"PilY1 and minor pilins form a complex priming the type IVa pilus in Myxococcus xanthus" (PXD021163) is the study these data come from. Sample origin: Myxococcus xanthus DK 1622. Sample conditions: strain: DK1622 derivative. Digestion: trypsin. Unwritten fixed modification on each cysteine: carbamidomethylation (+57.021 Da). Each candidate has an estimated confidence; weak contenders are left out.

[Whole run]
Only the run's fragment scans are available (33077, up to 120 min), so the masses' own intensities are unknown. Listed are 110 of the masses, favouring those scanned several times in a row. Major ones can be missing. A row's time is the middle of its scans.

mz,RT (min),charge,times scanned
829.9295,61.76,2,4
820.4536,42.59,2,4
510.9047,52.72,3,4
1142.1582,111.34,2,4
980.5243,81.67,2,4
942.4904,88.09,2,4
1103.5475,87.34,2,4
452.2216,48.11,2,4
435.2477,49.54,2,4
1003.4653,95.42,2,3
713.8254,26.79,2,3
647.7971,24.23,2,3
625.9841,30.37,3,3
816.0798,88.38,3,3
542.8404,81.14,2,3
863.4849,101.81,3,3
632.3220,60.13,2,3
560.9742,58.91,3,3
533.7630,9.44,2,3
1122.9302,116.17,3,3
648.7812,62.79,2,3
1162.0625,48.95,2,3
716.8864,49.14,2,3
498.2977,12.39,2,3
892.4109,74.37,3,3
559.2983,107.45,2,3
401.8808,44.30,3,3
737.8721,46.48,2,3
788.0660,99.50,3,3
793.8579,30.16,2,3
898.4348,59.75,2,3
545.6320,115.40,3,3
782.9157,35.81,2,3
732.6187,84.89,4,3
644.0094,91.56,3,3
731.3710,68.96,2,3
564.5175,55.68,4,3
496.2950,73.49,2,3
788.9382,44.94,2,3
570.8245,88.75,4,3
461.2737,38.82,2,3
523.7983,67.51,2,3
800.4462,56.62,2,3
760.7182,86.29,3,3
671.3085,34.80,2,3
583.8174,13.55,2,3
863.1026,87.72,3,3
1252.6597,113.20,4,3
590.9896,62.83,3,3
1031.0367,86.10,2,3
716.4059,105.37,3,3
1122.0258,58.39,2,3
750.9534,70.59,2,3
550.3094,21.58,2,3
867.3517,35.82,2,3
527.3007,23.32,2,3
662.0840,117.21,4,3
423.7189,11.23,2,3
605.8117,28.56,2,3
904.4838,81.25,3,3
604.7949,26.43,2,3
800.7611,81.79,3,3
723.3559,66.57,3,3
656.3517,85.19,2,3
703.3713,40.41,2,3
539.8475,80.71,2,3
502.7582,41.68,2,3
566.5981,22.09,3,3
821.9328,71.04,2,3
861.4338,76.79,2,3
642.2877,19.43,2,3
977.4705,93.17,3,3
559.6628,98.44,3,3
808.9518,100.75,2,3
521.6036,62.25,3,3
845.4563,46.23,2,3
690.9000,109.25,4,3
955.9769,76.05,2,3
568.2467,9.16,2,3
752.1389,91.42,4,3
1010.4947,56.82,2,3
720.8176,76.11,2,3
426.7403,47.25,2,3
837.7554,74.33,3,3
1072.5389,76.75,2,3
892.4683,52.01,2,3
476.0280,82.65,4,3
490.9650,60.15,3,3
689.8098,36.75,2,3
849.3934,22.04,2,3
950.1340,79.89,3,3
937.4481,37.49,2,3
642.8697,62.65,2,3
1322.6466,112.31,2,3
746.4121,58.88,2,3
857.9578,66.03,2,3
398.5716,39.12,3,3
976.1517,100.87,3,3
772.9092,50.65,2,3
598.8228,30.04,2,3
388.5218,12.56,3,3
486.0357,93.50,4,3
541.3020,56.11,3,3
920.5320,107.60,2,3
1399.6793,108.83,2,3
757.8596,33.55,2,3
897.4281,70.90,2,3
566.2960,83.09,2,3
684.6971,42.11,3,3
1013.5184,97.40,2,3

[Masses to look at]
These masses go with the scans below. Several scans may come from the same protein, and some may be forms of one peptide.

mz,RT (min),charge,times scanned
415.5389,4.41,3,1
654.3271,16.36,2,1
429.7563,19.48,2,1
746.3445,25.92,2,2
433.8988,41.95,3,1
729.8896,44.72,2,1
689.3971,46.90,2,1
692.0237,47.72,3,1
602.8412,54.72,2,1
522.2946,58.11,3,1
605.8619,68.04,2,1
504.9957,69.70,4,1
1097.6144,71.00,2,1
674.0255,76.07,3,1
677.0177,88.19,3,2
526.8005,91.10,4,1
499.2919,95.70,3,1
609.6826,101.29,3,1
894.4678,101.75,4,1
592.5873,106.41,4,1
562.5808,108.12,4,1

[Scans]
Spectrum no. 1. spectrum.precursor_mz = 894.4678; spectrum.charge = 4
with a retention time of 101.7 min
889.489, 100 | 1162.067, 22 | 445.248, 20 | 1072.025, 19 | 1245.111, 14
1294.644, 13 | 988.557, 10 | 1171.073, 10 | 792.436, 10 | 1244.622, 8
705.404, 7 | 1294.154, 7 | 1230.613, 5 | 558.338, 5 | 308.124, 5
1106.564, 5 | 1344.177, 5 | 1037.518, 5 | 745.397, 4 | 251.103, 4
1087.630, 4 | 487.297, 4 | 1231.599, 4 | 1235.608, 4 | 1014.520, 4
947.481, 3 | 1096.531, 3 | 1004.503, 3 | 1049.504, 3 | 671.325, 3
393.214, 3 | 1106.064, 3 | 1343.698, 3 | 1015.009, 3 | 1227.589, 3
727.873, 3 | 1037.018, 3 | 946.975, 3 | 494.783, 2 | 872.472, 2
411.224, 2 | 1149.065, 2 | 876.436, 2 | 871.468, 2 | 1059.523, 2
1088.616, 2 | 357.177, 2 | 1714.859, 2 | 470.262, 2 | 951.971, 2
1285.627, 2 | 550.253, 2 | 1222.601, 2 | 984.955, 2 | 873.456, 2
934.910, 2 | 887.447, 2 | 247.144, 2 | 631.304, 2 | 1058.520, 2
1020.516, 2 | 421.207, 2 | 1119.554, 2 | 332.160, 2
Ions assigned: 487.297 = y(4)+; 558.338 = y(5)+; 705.404 = y(6)+; 792.436 = y(7)+; 889.489 = y(8)+; 445.248 = y(8)++; 988.557 = y(9)+; 494.783 = y(9)++; 1087.630 = y(10)+; 251.103 = b(2)+; 308.124 = b(3)+; 421.207 = b(4)+; 550.253 = b(5)+; 1106.564 = b(10)+; 1714.859 = b(15)+; 1014.520 = b(19)++; 1072.025 = b(20)++; 1171.073 = b(22)++; 1244.622 = b(23)++; 1294.154 = b(24)++; 871.468 = y(8)-H2O+; 872.472 = y(8)-NH3+; 631.304 = b(6)-H2O+; 1162.067 = b(22)-H2O++; 1235.608 = b(23)-H2O++; 1285.627 = b(24)-NH3++; 393.214 = a(4)+; 247.144 = int. FV; 332.160 = int. PSF
Proposed peptide: SYGLEVVMARPFNHLGAGQDPTFVVPSFAAQIR
Conf.: 0.90
Source protein: GDP-4-dehydro-6-deoxy-D-mannose reductase (rmd, Q1D1J5)

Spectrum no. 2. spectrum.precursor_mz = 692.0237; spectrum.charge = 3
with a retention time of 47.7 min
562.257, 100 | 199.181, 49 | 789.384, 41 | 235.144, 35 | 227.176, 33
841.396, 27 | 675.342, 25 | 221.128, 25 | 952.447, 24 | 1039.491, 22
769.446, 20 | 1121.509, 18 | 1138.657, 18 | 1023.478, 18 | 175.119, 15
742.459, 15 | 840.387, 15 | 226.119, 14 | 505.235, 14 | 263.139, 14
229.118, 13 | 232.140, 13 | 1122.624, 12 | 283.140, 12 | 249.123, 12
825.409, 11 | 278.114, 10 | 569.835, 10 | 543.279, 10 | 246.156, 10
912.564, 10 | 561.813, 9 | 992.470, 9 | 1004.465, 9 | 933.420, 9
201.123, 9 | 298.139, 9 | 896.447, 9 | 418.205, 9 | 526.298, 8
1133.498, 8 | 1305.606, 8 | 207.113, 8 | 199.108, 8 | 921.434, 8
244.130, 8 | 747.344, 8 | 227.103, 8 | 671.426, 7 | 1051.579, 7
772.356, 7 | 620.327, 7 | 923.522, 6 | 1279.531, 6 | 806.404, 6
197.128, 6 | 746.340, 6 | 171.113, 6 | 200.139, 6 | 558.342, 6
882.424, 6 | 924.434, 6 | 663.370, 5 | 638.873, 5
Ions assigned: 175.119 = y(1)+; 232.140 = y(2)+; 418.205 = y(4)+; 505.235 = y(5)+; 562.257 = y(6)+; 675.342 = y(7)+; 789.384 = y(8)+; 952.447 = y(9)+; 1023.478 = y(10)+; 1305.606 = y(13)+; 746.340 = y(15)++; 227.176 = b(2)+; 769.446 = b(7)+; 923.522 = b(9)+; 1051.579 = b(10)+; 526.298 = b(10)++; 1122.624 = b(11)+; 561.813 = b(11)++; 772.356 = y(8)-NH3+; 199.181 = a(2)+; 171.113 = int. IG; 199.108 = int. EP-CO; 201.123 = int. LD-CO; 227.103 = int. EP; 229.118 = int. LD; 244.130 = int. DK; 278.114 = int. YN; 283.140 = int. PGQ
Proposed peptide: LLLDKGEPGQAYNIGSGEGR
Conf.: 0.99
Source protein: GDP-4-dehydro-6-deoxy-D-mannose reductase (rmd, Q1D1J5)

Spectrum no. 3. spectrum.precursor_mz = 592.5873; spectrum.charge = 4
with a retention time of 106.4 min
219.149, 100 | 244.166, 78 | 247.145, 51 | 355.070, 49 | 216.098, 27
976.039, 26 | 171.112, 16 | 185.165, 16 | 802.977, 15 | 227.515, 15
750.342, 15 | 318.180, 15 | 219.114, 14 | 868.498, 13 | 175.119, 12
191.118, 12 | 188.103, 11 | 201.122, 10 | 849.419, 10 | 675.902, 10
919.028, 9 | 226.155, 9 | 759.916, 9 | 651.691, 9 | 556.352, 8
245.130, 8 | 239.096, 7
Ions assigned: 244.166 = y(2)+; 802.977 = y(15)++; 868.498 = y(16)++; 919.028 = y(17)++; 976.039 = y(18)++; 247.145 = b(2)+; 318.180 = b(3)+; 226.155 = y(2)-H2O+; 219.149 = a(2)+; 171.112 = int. AV; 188.103 = int. NT-CO; 191.118 = int. FA-CO; 216.098 = int. NT; 219.114 = int. FA
Proposed peptide: VFAVNTMGVVHLLTAVRESVPK
Conf.: 0.90
Source protein: GDP-4-dehydro-6-deoxy-D-mannose reductase (rmd, Q1D1J5)

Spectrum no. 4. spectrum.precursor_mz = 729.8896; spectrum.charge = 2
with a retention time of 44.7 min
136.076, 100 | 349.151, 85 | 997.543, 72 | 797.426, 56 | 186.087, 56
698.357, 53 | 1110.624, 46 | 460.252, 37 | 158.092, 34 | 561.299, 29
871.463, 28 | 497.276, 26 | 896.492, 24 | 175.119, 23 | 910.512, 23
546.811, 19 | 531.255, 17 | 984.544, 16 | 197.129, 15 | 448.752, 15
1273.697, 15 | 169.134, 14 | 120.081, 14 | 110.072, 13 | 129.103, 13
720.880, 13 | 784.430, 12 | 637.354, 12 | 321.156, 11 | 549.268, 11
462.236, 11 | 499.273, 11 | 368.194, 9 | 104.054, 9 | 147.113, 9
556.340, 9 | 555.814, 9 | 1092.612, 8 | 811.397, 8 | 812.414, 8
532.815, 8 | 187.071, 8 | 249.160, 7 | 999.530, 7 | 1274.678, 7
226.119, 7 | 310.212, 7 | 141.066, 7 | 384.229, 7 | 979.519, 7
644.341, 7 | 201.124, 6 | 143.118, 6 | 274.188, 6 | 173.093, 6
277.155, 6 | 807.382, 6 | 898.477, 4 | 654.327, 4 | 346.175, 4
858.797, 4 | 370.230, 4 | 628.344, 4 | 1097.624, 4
Ions assigned: 175.119 = y(1)+; 460.252 = y(4)+; 561.299 = y(5)+; 698.357 = y(6)+; 797.426 = y(7)+; 910.512 = y(8)+; 997.543 = y(9)+; 499.273 = y(9)++; 1110.624 = y(10)+; 555.814 = y(10)++; 1273.697 = y(11)+; 637.354 = y(11)++; 186.087 = b(2)+; 349.151 = b(3)+; 462.236 = b(4)+; 549.268 = b(5)+; 898.477 = b(8)+; 999.530 = b(9)+; 346.175 = y(3)-NH3+; 1092.612 = y(10)-H2O+; 546.811 = y(10)-H2O++; 628.344 = y(11)-H2O++; 531.255 = b(5)-H2O+; 644.341 = b(6)-H2O+; 158.092 = a(2)+; 321.156 = a(3)+; 720.880 = precursor-H2O++; 201.124 = int. LS; 249.160 = int. YL-CO; 277.155 = int. YL; 110.072 = immonium H; 136.076 = immonium Y
Proposed peptide: NAYLSIVHTPSTR
Conf.: 0.99
Source protein: Acetyl-CoA hydrolase/transferase family protein (MXAN_2285, Q1DA17)

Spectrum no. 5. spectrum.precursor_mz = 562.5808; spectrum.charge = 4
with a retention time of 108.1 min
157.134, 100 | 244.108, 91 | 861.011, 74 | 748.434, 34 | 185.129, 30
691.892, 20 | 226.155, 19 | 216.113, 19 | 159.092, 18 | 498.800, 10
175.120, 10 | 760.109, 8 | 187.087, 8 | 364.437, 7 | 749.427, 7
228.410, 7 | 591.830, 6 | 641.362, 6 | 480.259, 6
Ions assigned: 175.120 = y(1)+; 498.800 = y(9)++; 591.830 = y(11)++; 641.362 = y(12)++; 691.892 = y(13)++; 748.434 = y(14)++; 861.011 = y(16)++; 185.129 = b(2)+; 157.134 = a(2)+; 216.113 = int. GW-CO; 226.155 = int. PK; 244.108 = int. GW; 159.092 = immonium W
Proposed peptide: ALGWVPKLTVADALRDVLGPR
Conf.: 0.90
Source protein: GDP-4-dehydro-6-deoxy-D-mannose reductase (rmd, Q1D1J5)

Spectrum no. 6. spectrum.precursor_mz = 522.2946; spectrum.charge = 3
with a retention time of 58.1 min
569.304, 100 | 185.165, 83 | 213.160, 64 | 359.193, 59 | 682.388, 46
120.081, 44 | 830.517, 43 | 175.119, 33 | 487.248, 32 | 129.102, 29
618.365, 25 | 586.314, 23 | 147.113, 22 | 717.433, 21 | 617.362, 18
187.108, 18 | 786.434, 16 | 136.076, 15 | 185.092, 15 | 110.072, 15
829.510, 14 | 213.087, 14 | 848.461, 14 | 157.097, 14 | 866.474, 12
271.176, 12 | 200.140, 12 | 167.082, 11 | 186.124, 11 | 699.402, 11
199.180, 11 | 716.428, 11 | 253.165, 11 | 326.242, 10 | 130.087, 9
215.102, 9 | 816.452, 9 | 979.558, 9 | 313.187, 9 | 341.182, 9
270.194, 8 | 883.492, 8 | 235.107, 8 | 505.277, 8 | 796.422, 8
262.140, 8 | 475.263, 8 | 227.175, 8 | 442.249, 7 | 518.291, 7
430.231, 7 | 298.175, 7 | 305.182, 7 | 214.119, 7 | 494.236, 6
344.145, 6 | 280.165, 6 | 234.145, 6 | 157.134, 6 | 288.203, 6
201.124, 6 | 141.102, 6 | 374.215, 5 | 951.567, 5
Ions assigned: 147.113 = y(1)+; 262.140 = y(2)+; 359.193 = y(3)+; 430.231 = y(4)+; 487.248 = y(5)+; 586.314 = y(6)+; 699.402 = y(7)+; 786.434 = y(8)+; 883.492 = y(9)+; 442.249 = y(9)++; 270.194 = b(2)+; 569.304 = b(5)+; 682.388 = b(6)+; 866.474 = b(8)+; 979.558 = b(9)+; 129.102 = y(1)-H2O+; 130.087 = y(1)-NH3+; 341.182 = y(3)-H2O+; 253.165 = b(2)-NH3+; 175.119 = b(3)-H2O++; 848.461 = b(8)-H2O+; 951.567 = a(9)+; 157.097 = int. VG; 167.082 = int. PS-H2O; 185.092 = int. PS; 201.124 = int. SL; 213.087 = int. PD; 280.165 = int. IPS-H2O; 298.175 = int. IPS
Proposed peptide: LRPSDIPSLVGAPDK
Conf.: 0.99
Source protein: GDP-4-dehydro-6-deoxy-D-mannose reductase (rmd, Q1D1J5)
Another precursor seems to contribute: VLLVVNVASK [z=2] - 213.160 = b(2)+; 234.145 = y(2)+; 305.182 = y(3)+; 326.242 = b(3)+; 518.291 = y(5)+; 617.362 = y(6)+; 716.428 = y(7)+; 829.510 = y(8)+

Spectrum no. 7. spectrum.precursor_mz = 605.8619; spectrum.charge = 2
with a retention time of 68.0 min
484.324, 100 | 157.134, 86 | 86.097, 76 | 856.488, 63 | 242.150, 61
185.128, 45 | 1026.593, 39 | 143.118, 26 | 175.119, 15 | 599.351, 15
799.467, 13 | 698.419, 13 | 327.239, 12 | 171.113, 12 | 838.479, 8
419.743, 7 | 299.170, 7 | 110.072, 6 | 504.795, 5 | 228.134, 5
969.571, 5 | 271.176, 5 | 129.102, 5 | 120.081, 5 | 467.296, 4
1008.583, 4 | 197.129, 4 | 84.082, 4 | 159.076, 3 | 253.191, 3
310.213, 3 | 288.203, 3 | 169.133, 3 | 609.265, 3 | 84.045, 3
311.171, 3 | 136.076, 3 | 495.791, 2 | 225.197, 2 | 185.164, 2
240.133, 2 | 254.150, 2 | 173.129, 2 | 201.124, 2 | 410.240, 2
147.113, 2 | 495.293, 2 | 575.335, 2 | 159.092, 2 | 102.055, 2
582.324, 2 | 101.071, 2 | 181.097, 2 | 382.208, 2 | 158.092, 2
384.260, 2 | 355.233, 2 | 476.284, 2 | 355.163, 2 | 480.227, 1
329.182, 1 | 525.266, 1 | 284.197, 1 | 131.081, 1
Ions assigned: 175.119 = y(1)+; 288.203 = y(2)+; 484.324 = y(4)+; 599.351 = y(5)+; 698.419 = y(6)+; 799.467 = y(7)+; 856.488 = y(8)+; 969.571 = y(9)+; 1026.593 = y(10)+; 185.128 = b(2)+; 242.150 = b(3)+; 355.233 = b(4)+; 158.092 = y(1)-NH3+; 271.176 = y(2)-NH3+; 467.296 = y(4)-NH3+; 582.324 = y(5)-NH3+; 838.479 = y(8)-H2O+; 419.743 = y(8)-H2O++; 476.284 = y(9)-H2O++; 1008.583 = y(10)-H2O+; 504.795 = y(10)-H2O++; 495.293 = b(6)-H2O+; 157.134 = a(2)+; 327.239 = a(4)+; 131.081 = int. GT-CO; 143.118 = int. IG-CO; 159.076 = int. GT; 169.133 = int. PV-CO; 171.113 = int. IG; 173.129 = int. TV-CO; 197.129 = int. PV; 201.124 = int. TV; 228.134 = int. GLG; 284.197 = int. IGL; 310.213 = int. PVL; 329.182 = int. GLGT; 86.097 = immonium L/I
Proposed peptide: AIGLGTVDPVLR
Conf.: 0.99
Source protein: GDP-4-dehydro-6-deoxy-D-mannose reductase (rmd, Q1D1J5)

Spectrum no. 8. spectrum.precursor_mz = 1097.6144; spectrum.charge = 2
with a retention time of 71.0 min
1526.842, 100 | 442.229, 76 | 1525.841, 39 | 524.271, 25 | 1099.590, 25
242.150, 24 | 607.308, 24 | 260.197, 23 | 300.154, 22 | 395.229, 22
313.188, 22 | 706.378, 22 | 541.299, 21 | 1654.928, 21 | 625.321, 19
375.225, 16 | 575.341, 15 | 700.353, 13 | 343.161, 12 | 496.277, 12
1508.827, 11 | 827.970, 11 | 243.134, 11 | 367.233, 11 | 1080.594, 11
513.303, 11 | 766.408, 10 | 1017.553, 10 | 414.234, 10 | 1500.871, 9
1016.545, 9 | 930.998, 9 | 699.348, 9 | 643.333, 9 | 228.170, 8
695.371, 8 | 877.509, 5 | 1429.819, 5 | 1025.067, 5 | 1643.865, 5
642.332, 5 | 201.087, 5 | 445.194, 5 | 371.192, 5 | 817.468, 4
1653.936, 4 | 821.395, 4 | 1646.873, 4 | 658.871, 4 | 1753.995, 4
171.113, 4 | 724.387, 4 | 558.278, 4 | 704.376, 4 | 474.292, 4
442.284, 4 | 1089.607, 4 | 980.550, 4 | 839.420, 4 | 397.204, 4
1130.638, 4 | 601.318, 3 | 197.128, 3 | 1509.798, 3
Ions assigned: 695.371 = y(7)+; 766.408 = y(8)+; 1016.545 = y(10)+; 1525.841 = y(15)+; 1653.936 = y(16)+; 242.150 = b(3)+; 313.188 = b(4)+; 442.229 = b(5)+; 541.299 = b(6)+; 706.378 = y(14)-NH3++; 1508.827 = y(15)-NH3+; 930.998 = b(19)-NH3++; 414.234 = a(5)+; 513.303 = a(6)+; 300.154 = int. VAE; 371.192 = int. AVAE; 1017.553 = y(10)+ M+1
Proposed peptide: AAVAEVKPEGIIHLAGFSSVAK
Conf.: 0.90
Source protein: GDP-4-dehydro-6-deoxy-D-mannose reductase (rmd, Q1D1J5)

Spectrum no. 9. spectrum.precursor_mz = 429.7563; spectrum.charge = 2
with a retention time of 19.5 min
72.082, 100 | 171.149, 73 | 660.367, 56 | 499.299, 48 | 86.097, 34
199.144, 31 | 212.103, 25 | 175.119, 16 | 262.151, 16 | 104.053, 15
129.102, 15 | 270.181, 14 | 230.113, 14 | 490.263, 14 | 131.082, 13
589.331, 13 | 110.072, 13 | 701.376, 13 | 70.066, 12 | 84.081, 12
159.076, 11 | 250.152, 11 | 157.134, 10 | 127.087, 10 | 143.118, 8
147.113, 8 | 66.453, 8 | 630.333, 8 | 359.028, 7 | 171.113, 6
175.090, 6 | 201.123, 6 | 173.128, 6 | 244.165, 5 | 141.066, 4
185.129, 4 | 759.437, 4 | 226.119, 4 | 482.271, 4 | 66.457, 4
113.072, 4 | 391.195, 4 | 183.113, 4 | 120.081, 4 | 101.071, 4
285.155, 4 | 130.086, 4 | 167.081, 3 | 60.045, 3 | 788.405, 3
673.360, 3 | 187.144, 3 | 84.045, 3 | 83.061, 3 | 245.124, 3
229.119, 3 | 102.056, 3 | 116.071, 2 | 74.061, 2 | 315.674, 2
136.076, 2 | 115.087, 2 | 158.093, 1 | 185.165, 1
Ions assigned: 175.119 = y(1)+; 262.151 = y(2)+; 391.195 = y(3)+; 490.263 = y(4)+; 589.331 = y(5)+; 660.367 = y(6)+; 759.437 = y(7)+; 199.144 = b(2)+; 270.181 = b(3)+; 158.093 = y(1)-NH3+; 245.124 = y(2)-NH3+; 171.149 = a(2)+; 143.118 = int. VA-CO; 171.113 = int. VA; 201.123 = int. VE-CO; 229.119 = int. VE; 60.045 = immonium S; 72.082 = immonium V; 84.045 = immonium E-H2O; 102.056 = immonium E
Proposed peptide: VVAVVESR
Conf.: 0.99
Source protein: Acetyl-CoA hydrolase/transferase family protein (MXAN_2285, Q1DA17)
Another precursor seems to contribute: ASAMPQVR [z=2] - 159.076 = b(2)+; 230.113 = b(3)+; 499.299 = y(4)+; 701.376 = y(6)+; 788.405 = y(7)+

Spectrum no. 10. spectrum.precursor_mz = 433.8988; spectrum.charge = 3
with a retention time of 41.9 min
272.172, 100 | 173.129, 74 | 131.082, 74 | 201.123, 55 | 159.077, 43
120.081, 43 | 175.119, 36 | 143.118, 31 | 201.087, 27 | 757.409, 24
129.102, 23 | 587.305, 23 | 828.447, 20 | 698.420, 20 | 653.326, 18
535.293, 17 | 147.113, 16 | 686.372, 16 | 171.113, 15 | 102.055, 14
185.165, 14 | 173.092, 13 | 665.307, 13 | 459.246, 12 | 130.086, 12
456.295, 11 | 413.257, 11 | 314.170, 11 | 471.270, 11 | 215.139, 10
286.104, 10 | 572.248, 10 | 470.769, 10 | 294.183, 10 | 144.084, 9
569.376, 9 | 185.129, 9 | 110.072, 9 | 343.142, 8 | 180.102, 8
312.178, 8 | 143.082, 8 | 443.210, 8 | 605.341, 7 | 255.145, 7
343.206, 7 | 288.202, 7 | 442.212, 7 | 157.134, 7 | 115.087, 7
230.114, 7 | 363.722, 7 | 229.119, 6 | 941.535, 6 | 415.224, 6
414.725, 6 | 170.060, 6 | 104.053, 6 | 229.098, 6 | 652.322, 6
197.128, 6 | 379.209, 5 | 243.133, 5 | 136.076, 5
Ions assigned: 175.119 = y(1)+; 312.178 = y(2)+; 459.246 = y(3)+; 587.305 = y(4)+; 686.372 = y(5)+; 757.409 = y(6)+; 379.209 = y(6)++; 828.447 = y(7)+; 414.725 = y(7)++; 941.535 = y(8)+; 471.270 = y(8)++; 159.077 = b(2)+; 230.114 = b(3)+; 131.082 = a(2)+; 314.170 = int. AEL; 102.055 = immonium E; 110.072 = immonium H; 120.081 = immonium F; 415.224 = y(7)++ M+1
Proposed peptide: SAAELAAVQFHR
Conf.: 0.99
Source protein: GDP-4-dehydro-6-deoxy-D-mannose reductase (rmd, Q1D1J5)
Another precursor seems to contribute: AVELLAPR [z=2] - 171.113 = b(2)+; 272.172 = y(2)+; 343.206 = y(3)+; 456.295 = y(4)+; 569.376 = y(5)+; 698.420 = y(6)+

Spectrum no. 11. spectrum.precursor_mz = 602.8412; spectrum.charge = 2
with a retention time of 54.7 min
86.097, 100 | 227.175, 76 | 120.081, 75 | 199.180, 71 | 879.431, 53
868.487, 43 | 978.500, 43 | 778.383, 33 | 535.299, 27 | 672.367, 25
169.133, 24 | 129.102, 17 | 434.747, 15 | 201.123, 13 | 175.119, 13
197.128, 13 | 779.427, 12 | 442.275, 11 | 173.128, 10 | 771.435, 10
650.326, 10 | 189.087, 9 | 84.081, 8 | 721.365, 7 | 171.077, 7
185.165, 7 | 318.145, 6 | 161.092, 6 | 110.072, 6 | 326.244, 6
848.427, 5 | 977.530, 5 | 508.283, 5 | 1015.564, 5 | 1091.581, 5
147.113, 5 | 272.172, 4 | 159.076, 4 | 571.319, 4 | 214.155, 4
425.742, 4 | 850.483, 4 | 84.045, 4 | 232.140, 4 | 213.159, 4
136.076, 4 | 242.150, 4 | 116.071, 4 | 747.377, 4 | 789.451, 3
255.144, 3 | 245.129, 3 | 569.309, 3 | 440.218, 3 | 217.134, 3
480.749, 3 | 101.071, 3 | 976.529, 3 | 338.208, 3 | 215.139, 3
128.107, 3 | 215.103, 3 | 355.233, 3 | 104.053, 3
Ions assigned: 175.119 = y(1)+; 232.140 = y(2)+; 535.299 = y(5)+; 650.326 = y(6)+; 721.365 = y(7)+; 778.383 = y(8)+; 879.431 = y(9)+; 440.218 = y(9)++; 978.500 = y(10)+; 1091.581 = y(11)+; 227.175 = b(2)+; 326.244 = b(3)+; 480.749 = y(10)-H2O++; 199.180 = a(2)+; 159.076 = int. TG; 173.128 = int. VT-CO; 185.165 = int. LV-CO; 201.123 = int. VT; 213.159 = int. LV; 86.097 = immonium L/I; 120.081 = immonium F
Proposed peptide: ILVTGADGFVGR
Conf.: 0.90
Source protein: GDP-4-dehydro-6-deoxy-D-mannose reductase (rmd, Q1D1J5)
Another precursor seems to contribute: TSFPVTEGLPR [z=2] - 189.087 = b(2)+; 272.172 = y(2)+; 442.275 = y(4)+; 571.319 = y(5)+; 672.367 = y(6)+; 771.435 = y(7)+; 868.487 = y(8)+

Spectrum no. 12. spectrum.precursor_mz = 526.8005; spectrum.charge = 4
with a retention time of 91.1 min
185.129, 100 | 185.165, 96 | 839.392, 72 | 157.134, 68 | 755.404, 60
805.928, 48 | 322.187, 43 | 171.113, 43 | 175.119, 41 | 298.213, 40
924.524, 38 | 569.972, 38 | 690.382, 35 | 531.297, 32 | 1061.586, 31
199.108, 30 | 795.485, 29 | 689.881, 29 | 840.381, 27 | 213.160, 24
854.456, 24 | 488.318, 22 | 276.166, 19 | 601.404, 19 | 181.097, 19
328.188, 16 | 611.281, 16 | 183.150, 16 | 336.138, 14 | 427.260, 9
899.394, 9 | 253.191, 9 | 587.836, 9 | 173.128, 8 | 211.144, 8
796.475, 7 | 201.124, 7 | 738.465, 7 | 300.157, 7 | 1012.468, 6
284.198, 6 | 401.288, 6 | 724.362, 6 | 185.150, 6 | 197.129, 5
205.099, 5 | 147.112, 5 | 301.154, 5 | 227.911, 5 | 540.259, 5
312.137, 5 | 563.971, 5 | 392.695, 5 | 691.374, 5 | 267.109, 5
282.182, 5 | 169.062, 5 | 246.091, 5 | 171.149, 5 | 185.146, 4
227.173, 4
Ions assigned: 175.119 = y(1)+; 401.288 = y(3)+; 488.318 = y(4)+; 601.404 = y(5)+; 738.465 = y(6)+; 795.485 = y(7)+; 924.524 = y(8)+; 1061.586 = y(9)+; 531.297 = y(9)++; 587.836 = y(10)++; 689.881 = y(12)++; 755.404 = y(13)++; 805.928 = y(14)++; 854.456 = y(15)++; 569.972 = y(15)+++; 185.129 = b(2)+; 298.213 = b(3)+; 157.134 = a(2)+; 171.113 = int. PT-CO; 173.128 = int. LS-CO; 181.097 = int. PT-H2O; 185.165 = int. LV-CO; 197.129 = int. VP; 199.108 = int. PT; 201.124 = int. LS; 205.099 = int. GF; 213.160 = int. LV; 267.109 = int. HE; 284.198 = int. ALV; 336.138 = int. MGF; 690.382 = y(12)++ M+1
Proposed peptide: LALVPTMGFLHEGHLSLIR
Conf.: 0.99
Source protein: Pantothenate synthetase (panC, Q1DAN8)

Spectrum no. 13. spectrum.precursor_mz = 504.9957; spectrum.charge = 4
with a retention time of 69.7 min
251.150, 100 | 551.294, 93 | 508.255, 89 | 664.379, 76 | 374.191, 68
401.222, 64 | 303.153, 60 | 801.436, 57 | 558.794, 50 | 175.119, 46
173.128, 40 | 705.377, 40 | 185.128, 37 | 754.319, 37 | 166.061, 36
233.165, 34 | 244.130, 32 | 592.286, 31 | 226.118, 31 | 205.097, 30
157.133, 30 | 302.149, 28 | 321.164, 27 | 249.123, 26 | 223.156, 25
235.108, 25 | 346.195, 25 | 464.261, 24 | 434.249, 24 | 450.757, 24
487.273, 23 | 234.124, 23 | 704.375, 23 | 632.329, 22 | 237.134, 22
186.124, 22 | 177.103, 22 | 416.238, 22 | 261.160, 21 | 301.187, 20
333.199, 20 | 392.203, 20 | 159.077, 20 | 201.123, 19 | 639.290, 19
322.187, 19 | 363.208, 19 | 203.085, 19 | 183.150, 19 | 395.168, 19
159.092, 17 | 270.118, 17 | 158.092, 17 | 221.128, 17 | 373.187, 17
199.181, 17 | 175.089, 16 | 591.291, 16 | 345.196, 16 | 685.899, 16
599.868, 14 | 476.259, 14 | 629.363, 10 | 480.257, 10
Ions assigned: 175.119 = y(1)+; 464.261 = y(4)+; 551.294 = y(5)+; 664.379 = y(6)+; 801.436 = y(7)+; 401.222 = y(7)++; 450.757 = y(8)++; 558.794 = y(10)++; 632.329 = y(11)++; 251.150 = b(2)+; 322.187 = b(3)+; 508.255 = b(5)+; 639.290 = b(6)+; 754.319 = b(7)+; 158.092 = y(1)-NH3+; 223.156 = a(2)+; 480.257 = a(5)+; 395.168 = int. HAGE
Proposed peptide: IHAGEMDFTDVHLSAFAR
Conf.: 0.99
Source protein: Acetyl-CoA hydrolase/transferase family protein (MXAN_2285, Q1DA17)

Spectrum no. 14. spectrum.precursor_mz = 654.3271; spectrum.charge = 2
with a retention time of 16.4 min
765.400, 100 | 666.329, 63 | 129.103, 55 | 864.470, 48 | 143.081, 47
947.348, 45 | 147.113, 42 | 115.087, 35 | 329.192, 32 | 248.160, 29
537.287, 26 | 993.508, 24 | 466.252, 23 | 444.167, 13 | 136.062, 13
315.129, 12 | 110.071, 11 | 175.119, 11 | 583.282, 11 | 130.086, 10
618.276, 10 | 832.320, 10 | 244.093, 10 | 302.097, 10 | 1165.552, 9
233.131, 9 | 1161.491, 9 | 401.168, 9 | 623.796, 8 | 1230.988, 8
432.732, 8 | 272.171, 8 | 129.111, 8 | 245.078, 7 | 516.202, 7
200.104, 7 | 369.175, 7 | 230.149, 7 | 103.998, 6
Ions assigned: 175.119 = y(1)+; 272.171 = y(2)+; 329.192 = y(3)+; 466.252 = y(4)+; 537.287 = y(5)+; 666.329 = y(6)+; 765.400 = y(7)+; 864.470 = y(8)+; 432.732 = y(8)++; 993.508 = y(9)+; 1165.552 = y(11)+; 583.282 = y(11)++; 143.081 = b(2)+; 200.104 = b(3)+; 315.129 = b(4)+; 444.167 = b(5)+; 115.087 = a(2)+; 244.093 = int. AGD; 245.078 = int. DE; 302.097 = int. GDE; 401.168 = int. GDEV; 110.071 = immonium H
Proposed peptide: AAGDEVVEAHGPR
Conf.: 0.90
Source protein: GDP-4-dehydro-6-deoxy-D-mannose reductase (rmd, Q1D1J5)

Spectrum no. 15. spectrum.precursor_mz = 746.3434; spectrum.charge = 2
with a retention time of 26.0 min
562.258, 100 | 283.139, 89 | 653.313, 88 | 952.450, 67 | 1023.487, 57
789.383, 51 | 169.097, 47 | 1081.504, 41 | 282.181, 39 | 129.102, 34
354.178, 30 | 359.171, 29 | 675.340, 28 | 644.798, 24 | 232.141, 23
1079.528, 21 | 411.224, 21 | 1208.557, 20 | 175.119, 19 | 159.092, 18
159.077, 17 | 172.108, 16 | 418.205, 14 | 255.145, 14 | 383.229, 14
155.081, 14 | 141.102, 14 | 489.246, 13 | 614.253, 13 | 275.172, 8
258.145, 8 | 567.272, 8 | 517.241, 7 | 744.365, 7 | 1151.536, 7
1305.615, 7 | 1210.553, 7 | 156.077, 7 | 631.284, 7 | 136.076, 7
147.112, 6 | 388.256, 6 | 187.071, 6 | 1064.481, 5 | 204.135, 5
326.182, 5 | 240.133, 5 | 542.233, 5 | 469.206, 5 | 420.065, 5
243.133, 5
Relative to scan 2, the neutral mass is about 582.38 Da lighter. Shared peaks include scan 2's y(2)+, y(4)+, y(6)+, y(7)+, y(8)+, y(9)+, y(10)+ and y(13)+. Shifted by that mass: that scan's b(7)+ to 187.071 (b(2)+ here), b(10)+ to 469.206 (b(5)+ here).
Ions assigned: 175.119 = y(1)+; 232.141 = y(2)+; 418.205 = y(4)+; 562.258 = y(6)+; 675.340 = y(7)+; 789.383 = y(8)+; 952.450 = y(9)+; 1023.487 = y(10)+; 1151.536 = y(11)+; 1208.557 = y(12)+; 1305.615 = y(13)+; 653.313 = y(13)++; 187.071 = b(2)+; 469.206 = b(5)+; 567.272 = y(11)-H2O++; 644.798 = y(13)-NH3++; 159.077 = a(2)+; 155.081 = int. PG; 240.133 = int. IGS-H2O; 258.145 = int. IGS; 283.139 = int. PGQ; 354.178 = int. PGQA; 517.241 = int. PGQAY; 631.284 = int. PGQAYN; 136.076 = immonium Y
Proposed peptide: GEPGQAYNIGSGEGR
Conf.: 0.99
Source protein: GDP-4-dehydro-6-deoxy-D-mannose reductase (rmd, Q1D1J5)

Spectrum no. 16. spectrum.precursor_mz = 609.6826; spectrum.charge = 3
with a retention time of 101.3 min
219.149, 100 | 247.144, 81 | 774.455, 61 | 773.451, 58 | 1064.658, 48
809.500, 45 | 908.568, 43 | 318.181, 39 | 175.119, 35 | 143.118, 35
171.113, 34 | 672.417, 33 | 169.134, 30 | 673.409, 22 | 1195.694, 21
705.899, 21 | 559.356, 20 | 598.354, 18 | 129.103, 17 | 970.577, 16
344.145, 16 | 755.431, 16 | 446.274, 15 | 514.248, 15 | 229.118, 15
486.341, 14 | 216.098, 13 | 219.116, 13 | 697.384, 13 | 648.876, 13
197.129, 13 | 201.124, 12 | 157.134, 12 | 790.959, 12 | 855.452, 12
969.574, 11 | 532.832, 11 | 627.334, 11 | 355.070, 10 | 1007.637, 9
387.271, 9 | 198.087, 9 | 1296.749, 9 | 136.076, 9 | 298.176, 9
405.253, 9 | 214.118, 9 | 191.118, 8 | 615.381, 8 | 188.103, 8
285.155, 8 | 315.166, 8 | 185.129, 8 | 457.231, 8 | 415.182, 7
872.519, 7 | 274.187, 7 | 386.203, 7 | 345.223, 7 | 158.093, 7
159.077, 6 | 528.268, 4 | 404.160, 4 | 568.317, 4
Compared with scan 3, the neutral mass is about 540.29 Da lighter. Recurring here: scan 3's b(2)+ and b(3)+. Moved by the same mass, divided by the ion's charge: scan 3's y(15)++ to 532.832 (y(10)++ here), y(16)++ to 598.354 (y(11)++ here), y(17)++ to 648.876 (y(12)++ here), y(18)++ to 705.899 (y(13)++ here).
Ions assigned: 175.119 = y(1)+; 274.187 = y(2)+; 345.223 = y(3)+; 446.274 = y(4)+; 559.356 = y(5)+; 809.500 = y(7)+; 405.253 = y(7)++; 908.568 = y(8)+; 1007.637 = y(9)+; 1064.658 = y(10)+; 532.832 = y(10)++; 1195.694 = y(11)+; 598.354 = y(11)++; 1296.749 = y(12)+; 648.876 = y(12)++; 705.899 = y(13)++; 755.431 = y(14)++; 247.144 = b(2)+; 318.181 = b(3)+; 158.093 = y(1)-NH3+; 697.384 = y(13)-NH3++; 219.149 = a(2)+; 143.118 = int. AV-CO; 171.113 = int. AV; 188.103 = int. NT-CO; 198.087 = int. NT-H2O; 214.118 = int. VN; 216.098 = int. NT; 285.155 = int. AVN; 315.166 = int. VNT; 386.203 = int. AVNT; 404.160 = int. NTMG
Proposed peptide: VFAVNTMGVVHLLTAVR
Conf.: 0.99
Source protein: GDP-4-dehydro-6-deoxy-D-mannose reductase (rmd, Q1D1J5)

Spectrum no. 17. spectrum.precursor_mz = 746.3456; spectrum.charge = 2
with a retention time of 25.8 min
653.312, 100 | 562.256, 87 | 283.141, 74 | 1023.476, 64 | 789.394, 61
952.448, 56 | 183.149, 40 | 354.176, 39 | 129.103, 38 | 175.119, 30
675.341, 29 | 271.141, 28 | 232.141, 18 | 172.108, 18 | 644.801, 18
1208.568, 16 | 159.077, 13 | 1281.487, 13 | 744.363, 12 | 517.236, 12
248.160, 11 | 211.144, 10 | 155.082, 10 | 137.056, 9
Same precursor as scan 15 and at about the same time. The peaks in common include scan 15's y(2)+, y(6)+, y(7)+, y(8)+, y(9)+, y(10)+, y(12)+ and y(13)++.
Ions assigned: 175.119 = y(1)+; 232.141 = y(2)+; 562.256 = y(6)+; 675.341 = y(7)+; 789.394 = y(8)+; 952.448 = y(9)+; 1023.476 = y(10)+; 1208.568 = y(12)+; 653.312 = y(13)++; 644.801 = y(13)-NH3++; 159.077 = a(2)+; 155.082 = int. PG; 283.141 = int. PGQ; 354.176 = int. PGQA
Proposed peptide: GEPGQAYNIGSGEGR
Conf.: 0.99
Source protein: GDP-4-dehydro-6-deoxy-D-mannose reductase (rmd, Q1D1J5)

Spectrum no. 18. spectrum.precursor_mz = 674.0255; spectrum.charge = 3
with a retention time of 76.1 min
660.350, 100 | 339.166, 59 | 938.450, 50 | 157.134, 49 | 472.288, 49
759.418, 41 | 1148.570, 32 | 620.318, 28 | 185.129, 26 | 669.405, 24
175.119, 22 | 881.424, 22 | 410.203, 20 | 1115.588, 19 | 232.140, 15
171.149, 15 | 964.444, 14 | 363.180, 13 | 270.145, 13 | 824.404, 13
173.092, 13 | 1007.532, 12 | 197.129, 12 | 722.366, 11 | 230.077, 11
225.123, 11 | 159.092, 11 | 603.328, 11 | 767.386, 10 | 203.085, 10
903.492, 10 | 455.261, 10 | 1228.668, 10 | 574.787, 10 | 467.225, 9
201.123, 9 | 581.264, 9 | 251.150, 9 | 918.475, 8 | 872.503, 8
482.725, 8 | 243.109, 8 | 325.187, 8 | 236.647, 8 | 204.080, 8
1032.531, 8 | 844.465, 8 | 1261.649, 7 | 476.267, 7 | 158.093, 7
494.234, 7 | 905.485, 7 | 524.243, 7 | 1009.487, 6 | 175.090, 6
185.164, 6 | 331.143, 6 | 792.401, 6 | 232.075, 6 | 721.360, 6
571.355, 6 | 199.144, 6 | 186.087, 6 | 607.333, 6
Ions assigned: 175.119 = y(1)+; 472.288 = y(4)+; 236.647 = y(4)++; 603.328 = y(5)+; 660.350 = y(6)+; 759.418 = y(7)+; 872.503 = y(8)+; 1115.588 = y(11)+; 1228.668 = y(12)+; 918.475 = y(17)++; 185.129 = b(2)+; 792.401 = b(7)+; 905.485 = b(8)+; 1148.570 = b(11)+; 574.787 = b(11)++; 1261.649 = b(12)+; 158.093 = y(1)-NH3+; 455.261 = y(4)-NH3+; 410.203 = b(4)-NH3+; 524.243 = b(5)-H2O+; 157.134 = a(2)+; 201.123 = int. TV; 243.109 = int. NQ; 251.150 = int. LH; 494.234 = int. QDLH
Proposed peptide: ALNQDLHLGADIVGMPTVR
Conf.: 0.99
Source protein: Pantothenate synthetase (panC, Q1DAN8)

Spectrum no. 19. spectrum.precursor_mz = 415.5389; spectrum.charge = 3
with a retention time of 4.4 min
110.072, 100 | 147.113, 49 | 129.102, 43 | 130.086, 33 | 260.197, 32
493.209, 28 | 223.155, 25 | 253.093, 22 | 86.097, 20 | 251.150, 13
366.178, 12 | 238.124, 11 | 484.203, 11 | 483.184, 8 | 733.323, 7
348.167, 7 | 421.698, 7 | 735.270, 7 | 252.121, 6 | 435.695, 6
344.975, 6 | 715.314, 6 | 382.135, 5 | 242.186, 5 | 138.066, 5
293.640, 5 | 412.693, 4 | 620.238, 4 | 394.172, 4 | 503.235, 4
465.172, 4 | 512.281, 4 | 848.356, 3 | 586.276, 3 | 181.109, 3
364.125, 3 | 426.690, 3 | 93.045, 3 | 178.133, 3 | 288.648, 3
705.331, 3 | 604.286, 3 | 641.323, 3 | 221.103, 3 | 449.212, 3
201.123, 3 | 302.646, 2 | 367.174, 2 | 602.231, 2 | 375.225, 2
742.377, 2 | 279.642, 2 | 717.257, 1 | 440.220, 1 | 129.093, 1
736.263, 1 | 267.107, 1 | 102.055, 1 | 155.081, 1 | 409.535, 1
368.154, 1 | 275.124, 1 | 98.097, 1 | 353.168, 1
Ions assigned: 147.113 = y(1)+; 260.197 = y(2)+; 375.225 = y(3)+; 512.281 = y(4)+; 641.323 = y(5)+; 742.377 = y(6)+; 440.220 = y(7)++; 251.150 = b(2)+; 366.178 = b(3)+; 503.235 = b(4)+; 252.121 = b(4)++; 604.286 = b(5)+; 302.646 = b(5)++; 733.323 = b(6)+; 435.695 = b(7)++; 493.209 = b(8)++; 129.102 = y(1)-H2O+; 130.086 = y(1)-NH3+; 242.186 = y(2)-H2O+; 348.167 = b(3)-H2O+; 586.276 = b(5)-H2O+; 293.640 = b(5)-H2O++; 715.314 = b(6)-H2O+; 426.690 = b(7)-H2O++; 484.203 = b(8)-H2O++; 223.155 = a(2)+; 705.331 = a(6)+; 409.535 = precursor-H2O+++; 253.093 = int. DH; 267.107 = int. EH; 364.125 = int. EHD-H2O; 368.154 = int. HTE; 382.135 = int. EHD; 483.184 = int. DHTE; 86.097 = immonium L/I; 102.055 = immonium E; 110.072 = immonium H
Proposed peptide: HIDHTEHDIK
Conf.: 0.99
Source protein: Acetyl-CoA hydrolase/transferase family protein (MXAN_2285, Q1DA17)

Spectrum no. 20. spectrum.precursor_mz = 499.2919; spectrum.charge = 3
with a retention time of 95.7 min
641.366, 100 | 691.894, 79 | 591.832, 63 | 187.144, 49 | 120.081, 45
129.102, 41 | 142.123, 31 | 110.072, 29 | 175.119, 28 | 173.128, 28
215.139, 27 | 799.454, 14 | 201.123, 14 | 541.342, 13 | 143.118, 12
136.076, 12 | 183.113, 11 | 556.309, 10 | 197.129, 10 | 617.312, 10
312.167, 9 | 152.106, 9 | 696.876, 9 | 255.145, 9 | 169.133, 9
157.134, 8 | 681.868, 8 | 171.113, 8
Against scan 5, this peptide measures about 751.44 Da lighter. Recurring here: scan 5's y(1)+, y(11)++, y(12)++ and y(13)++.
Ions assigned: 175.119 = y(1)+; 541.342 = y(5)+; 556.309 = y(10)++; 591.832 = y(11)++; 641.366 = y(12)++; 691.894 = y(13)++; 215.139 = b(2)+; 255.145 = y(2)-NH3+; 312.167 = y(3)-NH3+; 197.129 = b(2)-H2O+; 187.144 = a(2)+; 143.118 = int. VA-CO; 171.113 = int. VA; 173.128 = int. TV-CO; 183.113 = int. TV-H2O; 201.123 = int. TV
Proposed peptide: LTVADALRDVLGPR
Conf.: 0.90
Source protein: GDP-4-dehydro-6-deoxy-D-mannose reductase (rmd, Q1D1J5)

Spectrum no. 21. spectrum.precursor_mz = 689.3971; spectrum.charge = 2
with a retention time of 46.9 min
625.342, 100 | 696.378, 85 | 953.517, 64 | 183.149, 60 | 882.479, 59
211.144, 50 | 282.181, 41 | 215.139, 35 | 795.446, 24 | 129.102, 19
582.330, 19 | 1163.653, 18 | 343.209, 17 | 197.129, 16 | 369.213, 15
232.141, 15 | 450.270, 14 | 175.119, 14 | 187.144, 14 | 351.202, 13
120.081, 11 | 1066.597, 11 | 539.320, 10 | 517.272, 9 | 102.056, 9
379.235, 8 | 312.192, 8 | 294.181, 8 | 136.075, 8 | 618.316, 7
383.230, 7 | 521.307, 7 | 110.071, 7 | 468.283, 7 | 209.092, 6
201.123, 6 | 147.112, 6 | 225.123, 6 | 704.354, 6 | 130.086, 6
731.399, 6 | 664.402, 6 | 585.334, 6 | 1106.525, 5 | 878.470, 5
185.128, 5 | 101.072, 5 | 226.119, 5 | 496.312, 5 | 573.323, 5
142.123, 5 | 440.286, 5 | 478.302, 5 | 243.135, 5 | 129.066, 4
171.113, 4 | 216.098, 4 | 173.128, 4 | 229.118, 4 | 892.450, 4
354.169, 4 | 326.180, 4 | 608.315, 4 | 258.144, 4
Ions assigned: 175.119 = y(1)+; 343.209 = y(3)+; 625.342 = y(6)+; 696.378 = y(7)+; 795.446 = y(8)+; 882.479 = y(9)+; 953.517 = y(10)+; 1066.597 = y(11)+; 1163.653 = y(12)+; 582.330 = y(12)++; 215.139 = b(2)+; 312.192 = b(3)+; 496.312 = b(5)+; 326.180 = y(3)-NH3+; 608.315 = y(6)-NH3+; 573.323 = y(12)-H2O++; 197.129 = b(2)-H2O+; 294.181 = b(3)-H2O+; 478.302 = b(5)-H2O+; 664.402 = b(7)-H2O+; 187.144 = a(2)+; 171.113 = int. VA; 183.149 = int. PL-CO; 185.128 = int. LA; 211.144 = int. PL; 226.119 = int. QP; 258.144 = int. ASV; 282.181 = int. PLA; 369.213 = int. PLAS; 383.230 = int. TPLA; 468.283 = int. PLASV; 539.320 = int. PLASVA; 101.072 = immonium Q
Proposed peptide: LTPLASVAPGQPAR
Conf.: 0.99
Source protein: Pantothenate synthetase (panC, Q1DAN8)

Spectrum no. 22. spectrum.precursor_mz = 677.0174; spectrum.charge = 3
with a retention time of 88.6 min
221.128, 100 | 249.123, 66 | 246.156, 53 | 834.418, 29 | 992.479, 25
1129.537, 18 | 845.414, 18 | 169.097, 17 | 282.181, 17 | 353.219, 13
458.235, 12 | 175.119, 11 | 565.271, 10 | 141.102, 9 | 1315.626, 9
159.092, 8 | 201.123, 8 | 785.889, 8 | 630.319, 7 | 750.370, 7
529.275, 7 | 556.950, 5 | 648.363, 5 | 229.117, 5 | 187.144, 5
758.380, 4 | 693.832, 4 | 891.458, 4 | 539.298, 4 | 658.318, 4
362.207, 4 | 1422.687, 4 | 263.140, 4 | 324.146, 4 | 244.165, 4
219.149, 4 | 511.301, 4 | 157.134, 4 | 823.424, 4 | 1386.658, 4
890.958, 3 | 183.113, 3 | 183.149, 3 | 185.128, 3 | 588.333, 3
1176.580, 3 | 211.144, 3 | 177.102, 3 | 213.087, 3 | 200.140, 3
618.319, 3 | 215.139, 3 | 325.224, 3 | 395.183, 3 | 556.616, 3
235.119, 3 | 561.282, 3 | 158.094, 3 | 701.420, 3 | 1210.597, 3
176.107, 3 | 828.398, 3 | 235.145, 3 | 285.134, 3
Ions assigned: 175.119 = y(1)+; 246.156 = y(2)+; 458.235 = y(4)+; 529.275 = y(5)+; 630.319 = y(6)+; 758.380 = y(7)+; 845.414 = y(8)+; 992.479 = y(9)+; 1129.537 = y(10)+; 565.271 = y(10)++; 1315.626 = y(11)+; 658.318 = y(11)++; 1386.658 = y(12)+; 693.832 = y(12)++; 750.370 = y(13)++; 785.889 = y(14)++; 834.418 = y(15)++; 556.616 = y(15)+++; 890.958 = y(16)++; 249.123 = b(2)+; 362.207 = b(3)+; 158.094 = y(1)-NH3+; 221.128 = a(2)+; 141.102 = int. PA-CO; 157.134 = int. AL-CO; 169.097 = int. PA; 183.149 = int. LP-CO; 185.128 = int. AL; 211.144 = int. LP; 213.087 = int. PD; 282.181 = int. LPA; 285.134 = int. HF; 324.146 = int. WH; 353.219 = int. PALA; 395.183 = int. AWH; 539.298 = int. PALAW; 159.092 = immonium W; 556.950 = y(15)+++ M+1; 891.458 = y(16)++ M+1
Proposed peptide: TFLPALAWHFSQTAPDAR
Conf.: 0.99
Source protein: Acetyl-CoA hydrolase/transferase family protein (MXAN_2285, Q1DA17)

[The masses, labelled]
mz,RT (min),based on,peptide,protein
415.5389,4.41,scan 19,HIDHTEHDIK,Acetyl-CoA hydrolase/transferase family protein (Q1DA17)
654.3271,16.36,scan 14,AAGDEVVEAHGPR,rmd
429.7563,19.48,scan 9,VVAVVESR,Acetyl-CoA hydrolase/transferase family protein (Q1DA17)
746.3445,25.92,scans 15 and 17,GEPGQAYNIGSGEGR,rmd
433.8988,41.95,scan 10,SAAELAAVQFHR,rmd
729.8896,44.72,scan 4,NAYLSIVHTPSTR,Acetyl-CoA hydrolase/transferase family protein (Q1DA17)
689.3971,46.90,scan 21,LTPLASVAPGQPAR,panC
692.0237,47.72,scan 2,LLLDKGEPGQAYNIGSGEGR,rmd
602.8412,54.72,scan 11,ILVTGADGFVGR,rmd
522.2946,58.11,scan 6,LRPSDIPSLVGAPDK,rmd
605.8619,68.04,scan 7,AIGLGTVDPVLR,rmd
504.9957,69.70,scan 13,IHAGEMDFTDVHLSAFAR,Acetyl-CoA hydrolase/transferase family protein (Q1DA17)
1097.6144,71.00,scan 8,AAVAEVKPEGIIHLAGFSSVAK,rmd
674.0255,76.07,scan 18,ALNQDLHLGADIVGMPTVR,panC
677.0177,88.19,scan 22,TFLPALAWHFSQTAPDAR,Acetyl-CoA hydrolase/transferase family protein (Q1DA17)
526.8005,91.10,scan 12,LALVPTMGFLHEGHLSLIR,panC
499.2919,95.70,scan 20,LTVADALRDVLGPR,rmd
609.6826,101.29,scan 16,VFAVNTMGVVHLLTAVR,rmd
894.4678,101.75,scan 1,SYGLEVVMARPFNHLGAGQDPTFVVPSFAAQIR,rmd
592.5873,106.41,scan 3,VFAVNTMGVVHLLTAVRESVPK,rmd
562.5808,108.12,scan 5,ALGWVPKLTVADALRDVLGPR,rmd

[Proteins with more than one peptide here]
- Scans 1, 2, 3, 5, 6, 7, 8, 10, 11, 14, 15, 16, 17 and 20: 13 peptides of GDP-4-dehydro-6-deoxy-D-mannose reductase (rmd, Q1D1J5). These scans cover residues 3-14, 22-34, 55-76, 84-105, 143-199, 221-240, 266-280 and 283-303 of its 308 residues.
- Scans 4, 9, 13, 19 and 22: 5 peptides of Acetyl-CoA hydrolase/transferase family protein (MXAN_2285, Q1DA17). These scans cover residues 49-66, 103-120, 216-223, 395-407 and 424-433 of its 509 residues.
- Scans 12, 18 and 21: 3 peptides of Pantothenate synthetase (panC, Q1DAN8). These scans cover residues 26-44, 162-180 and 252-265 of its 292 residues.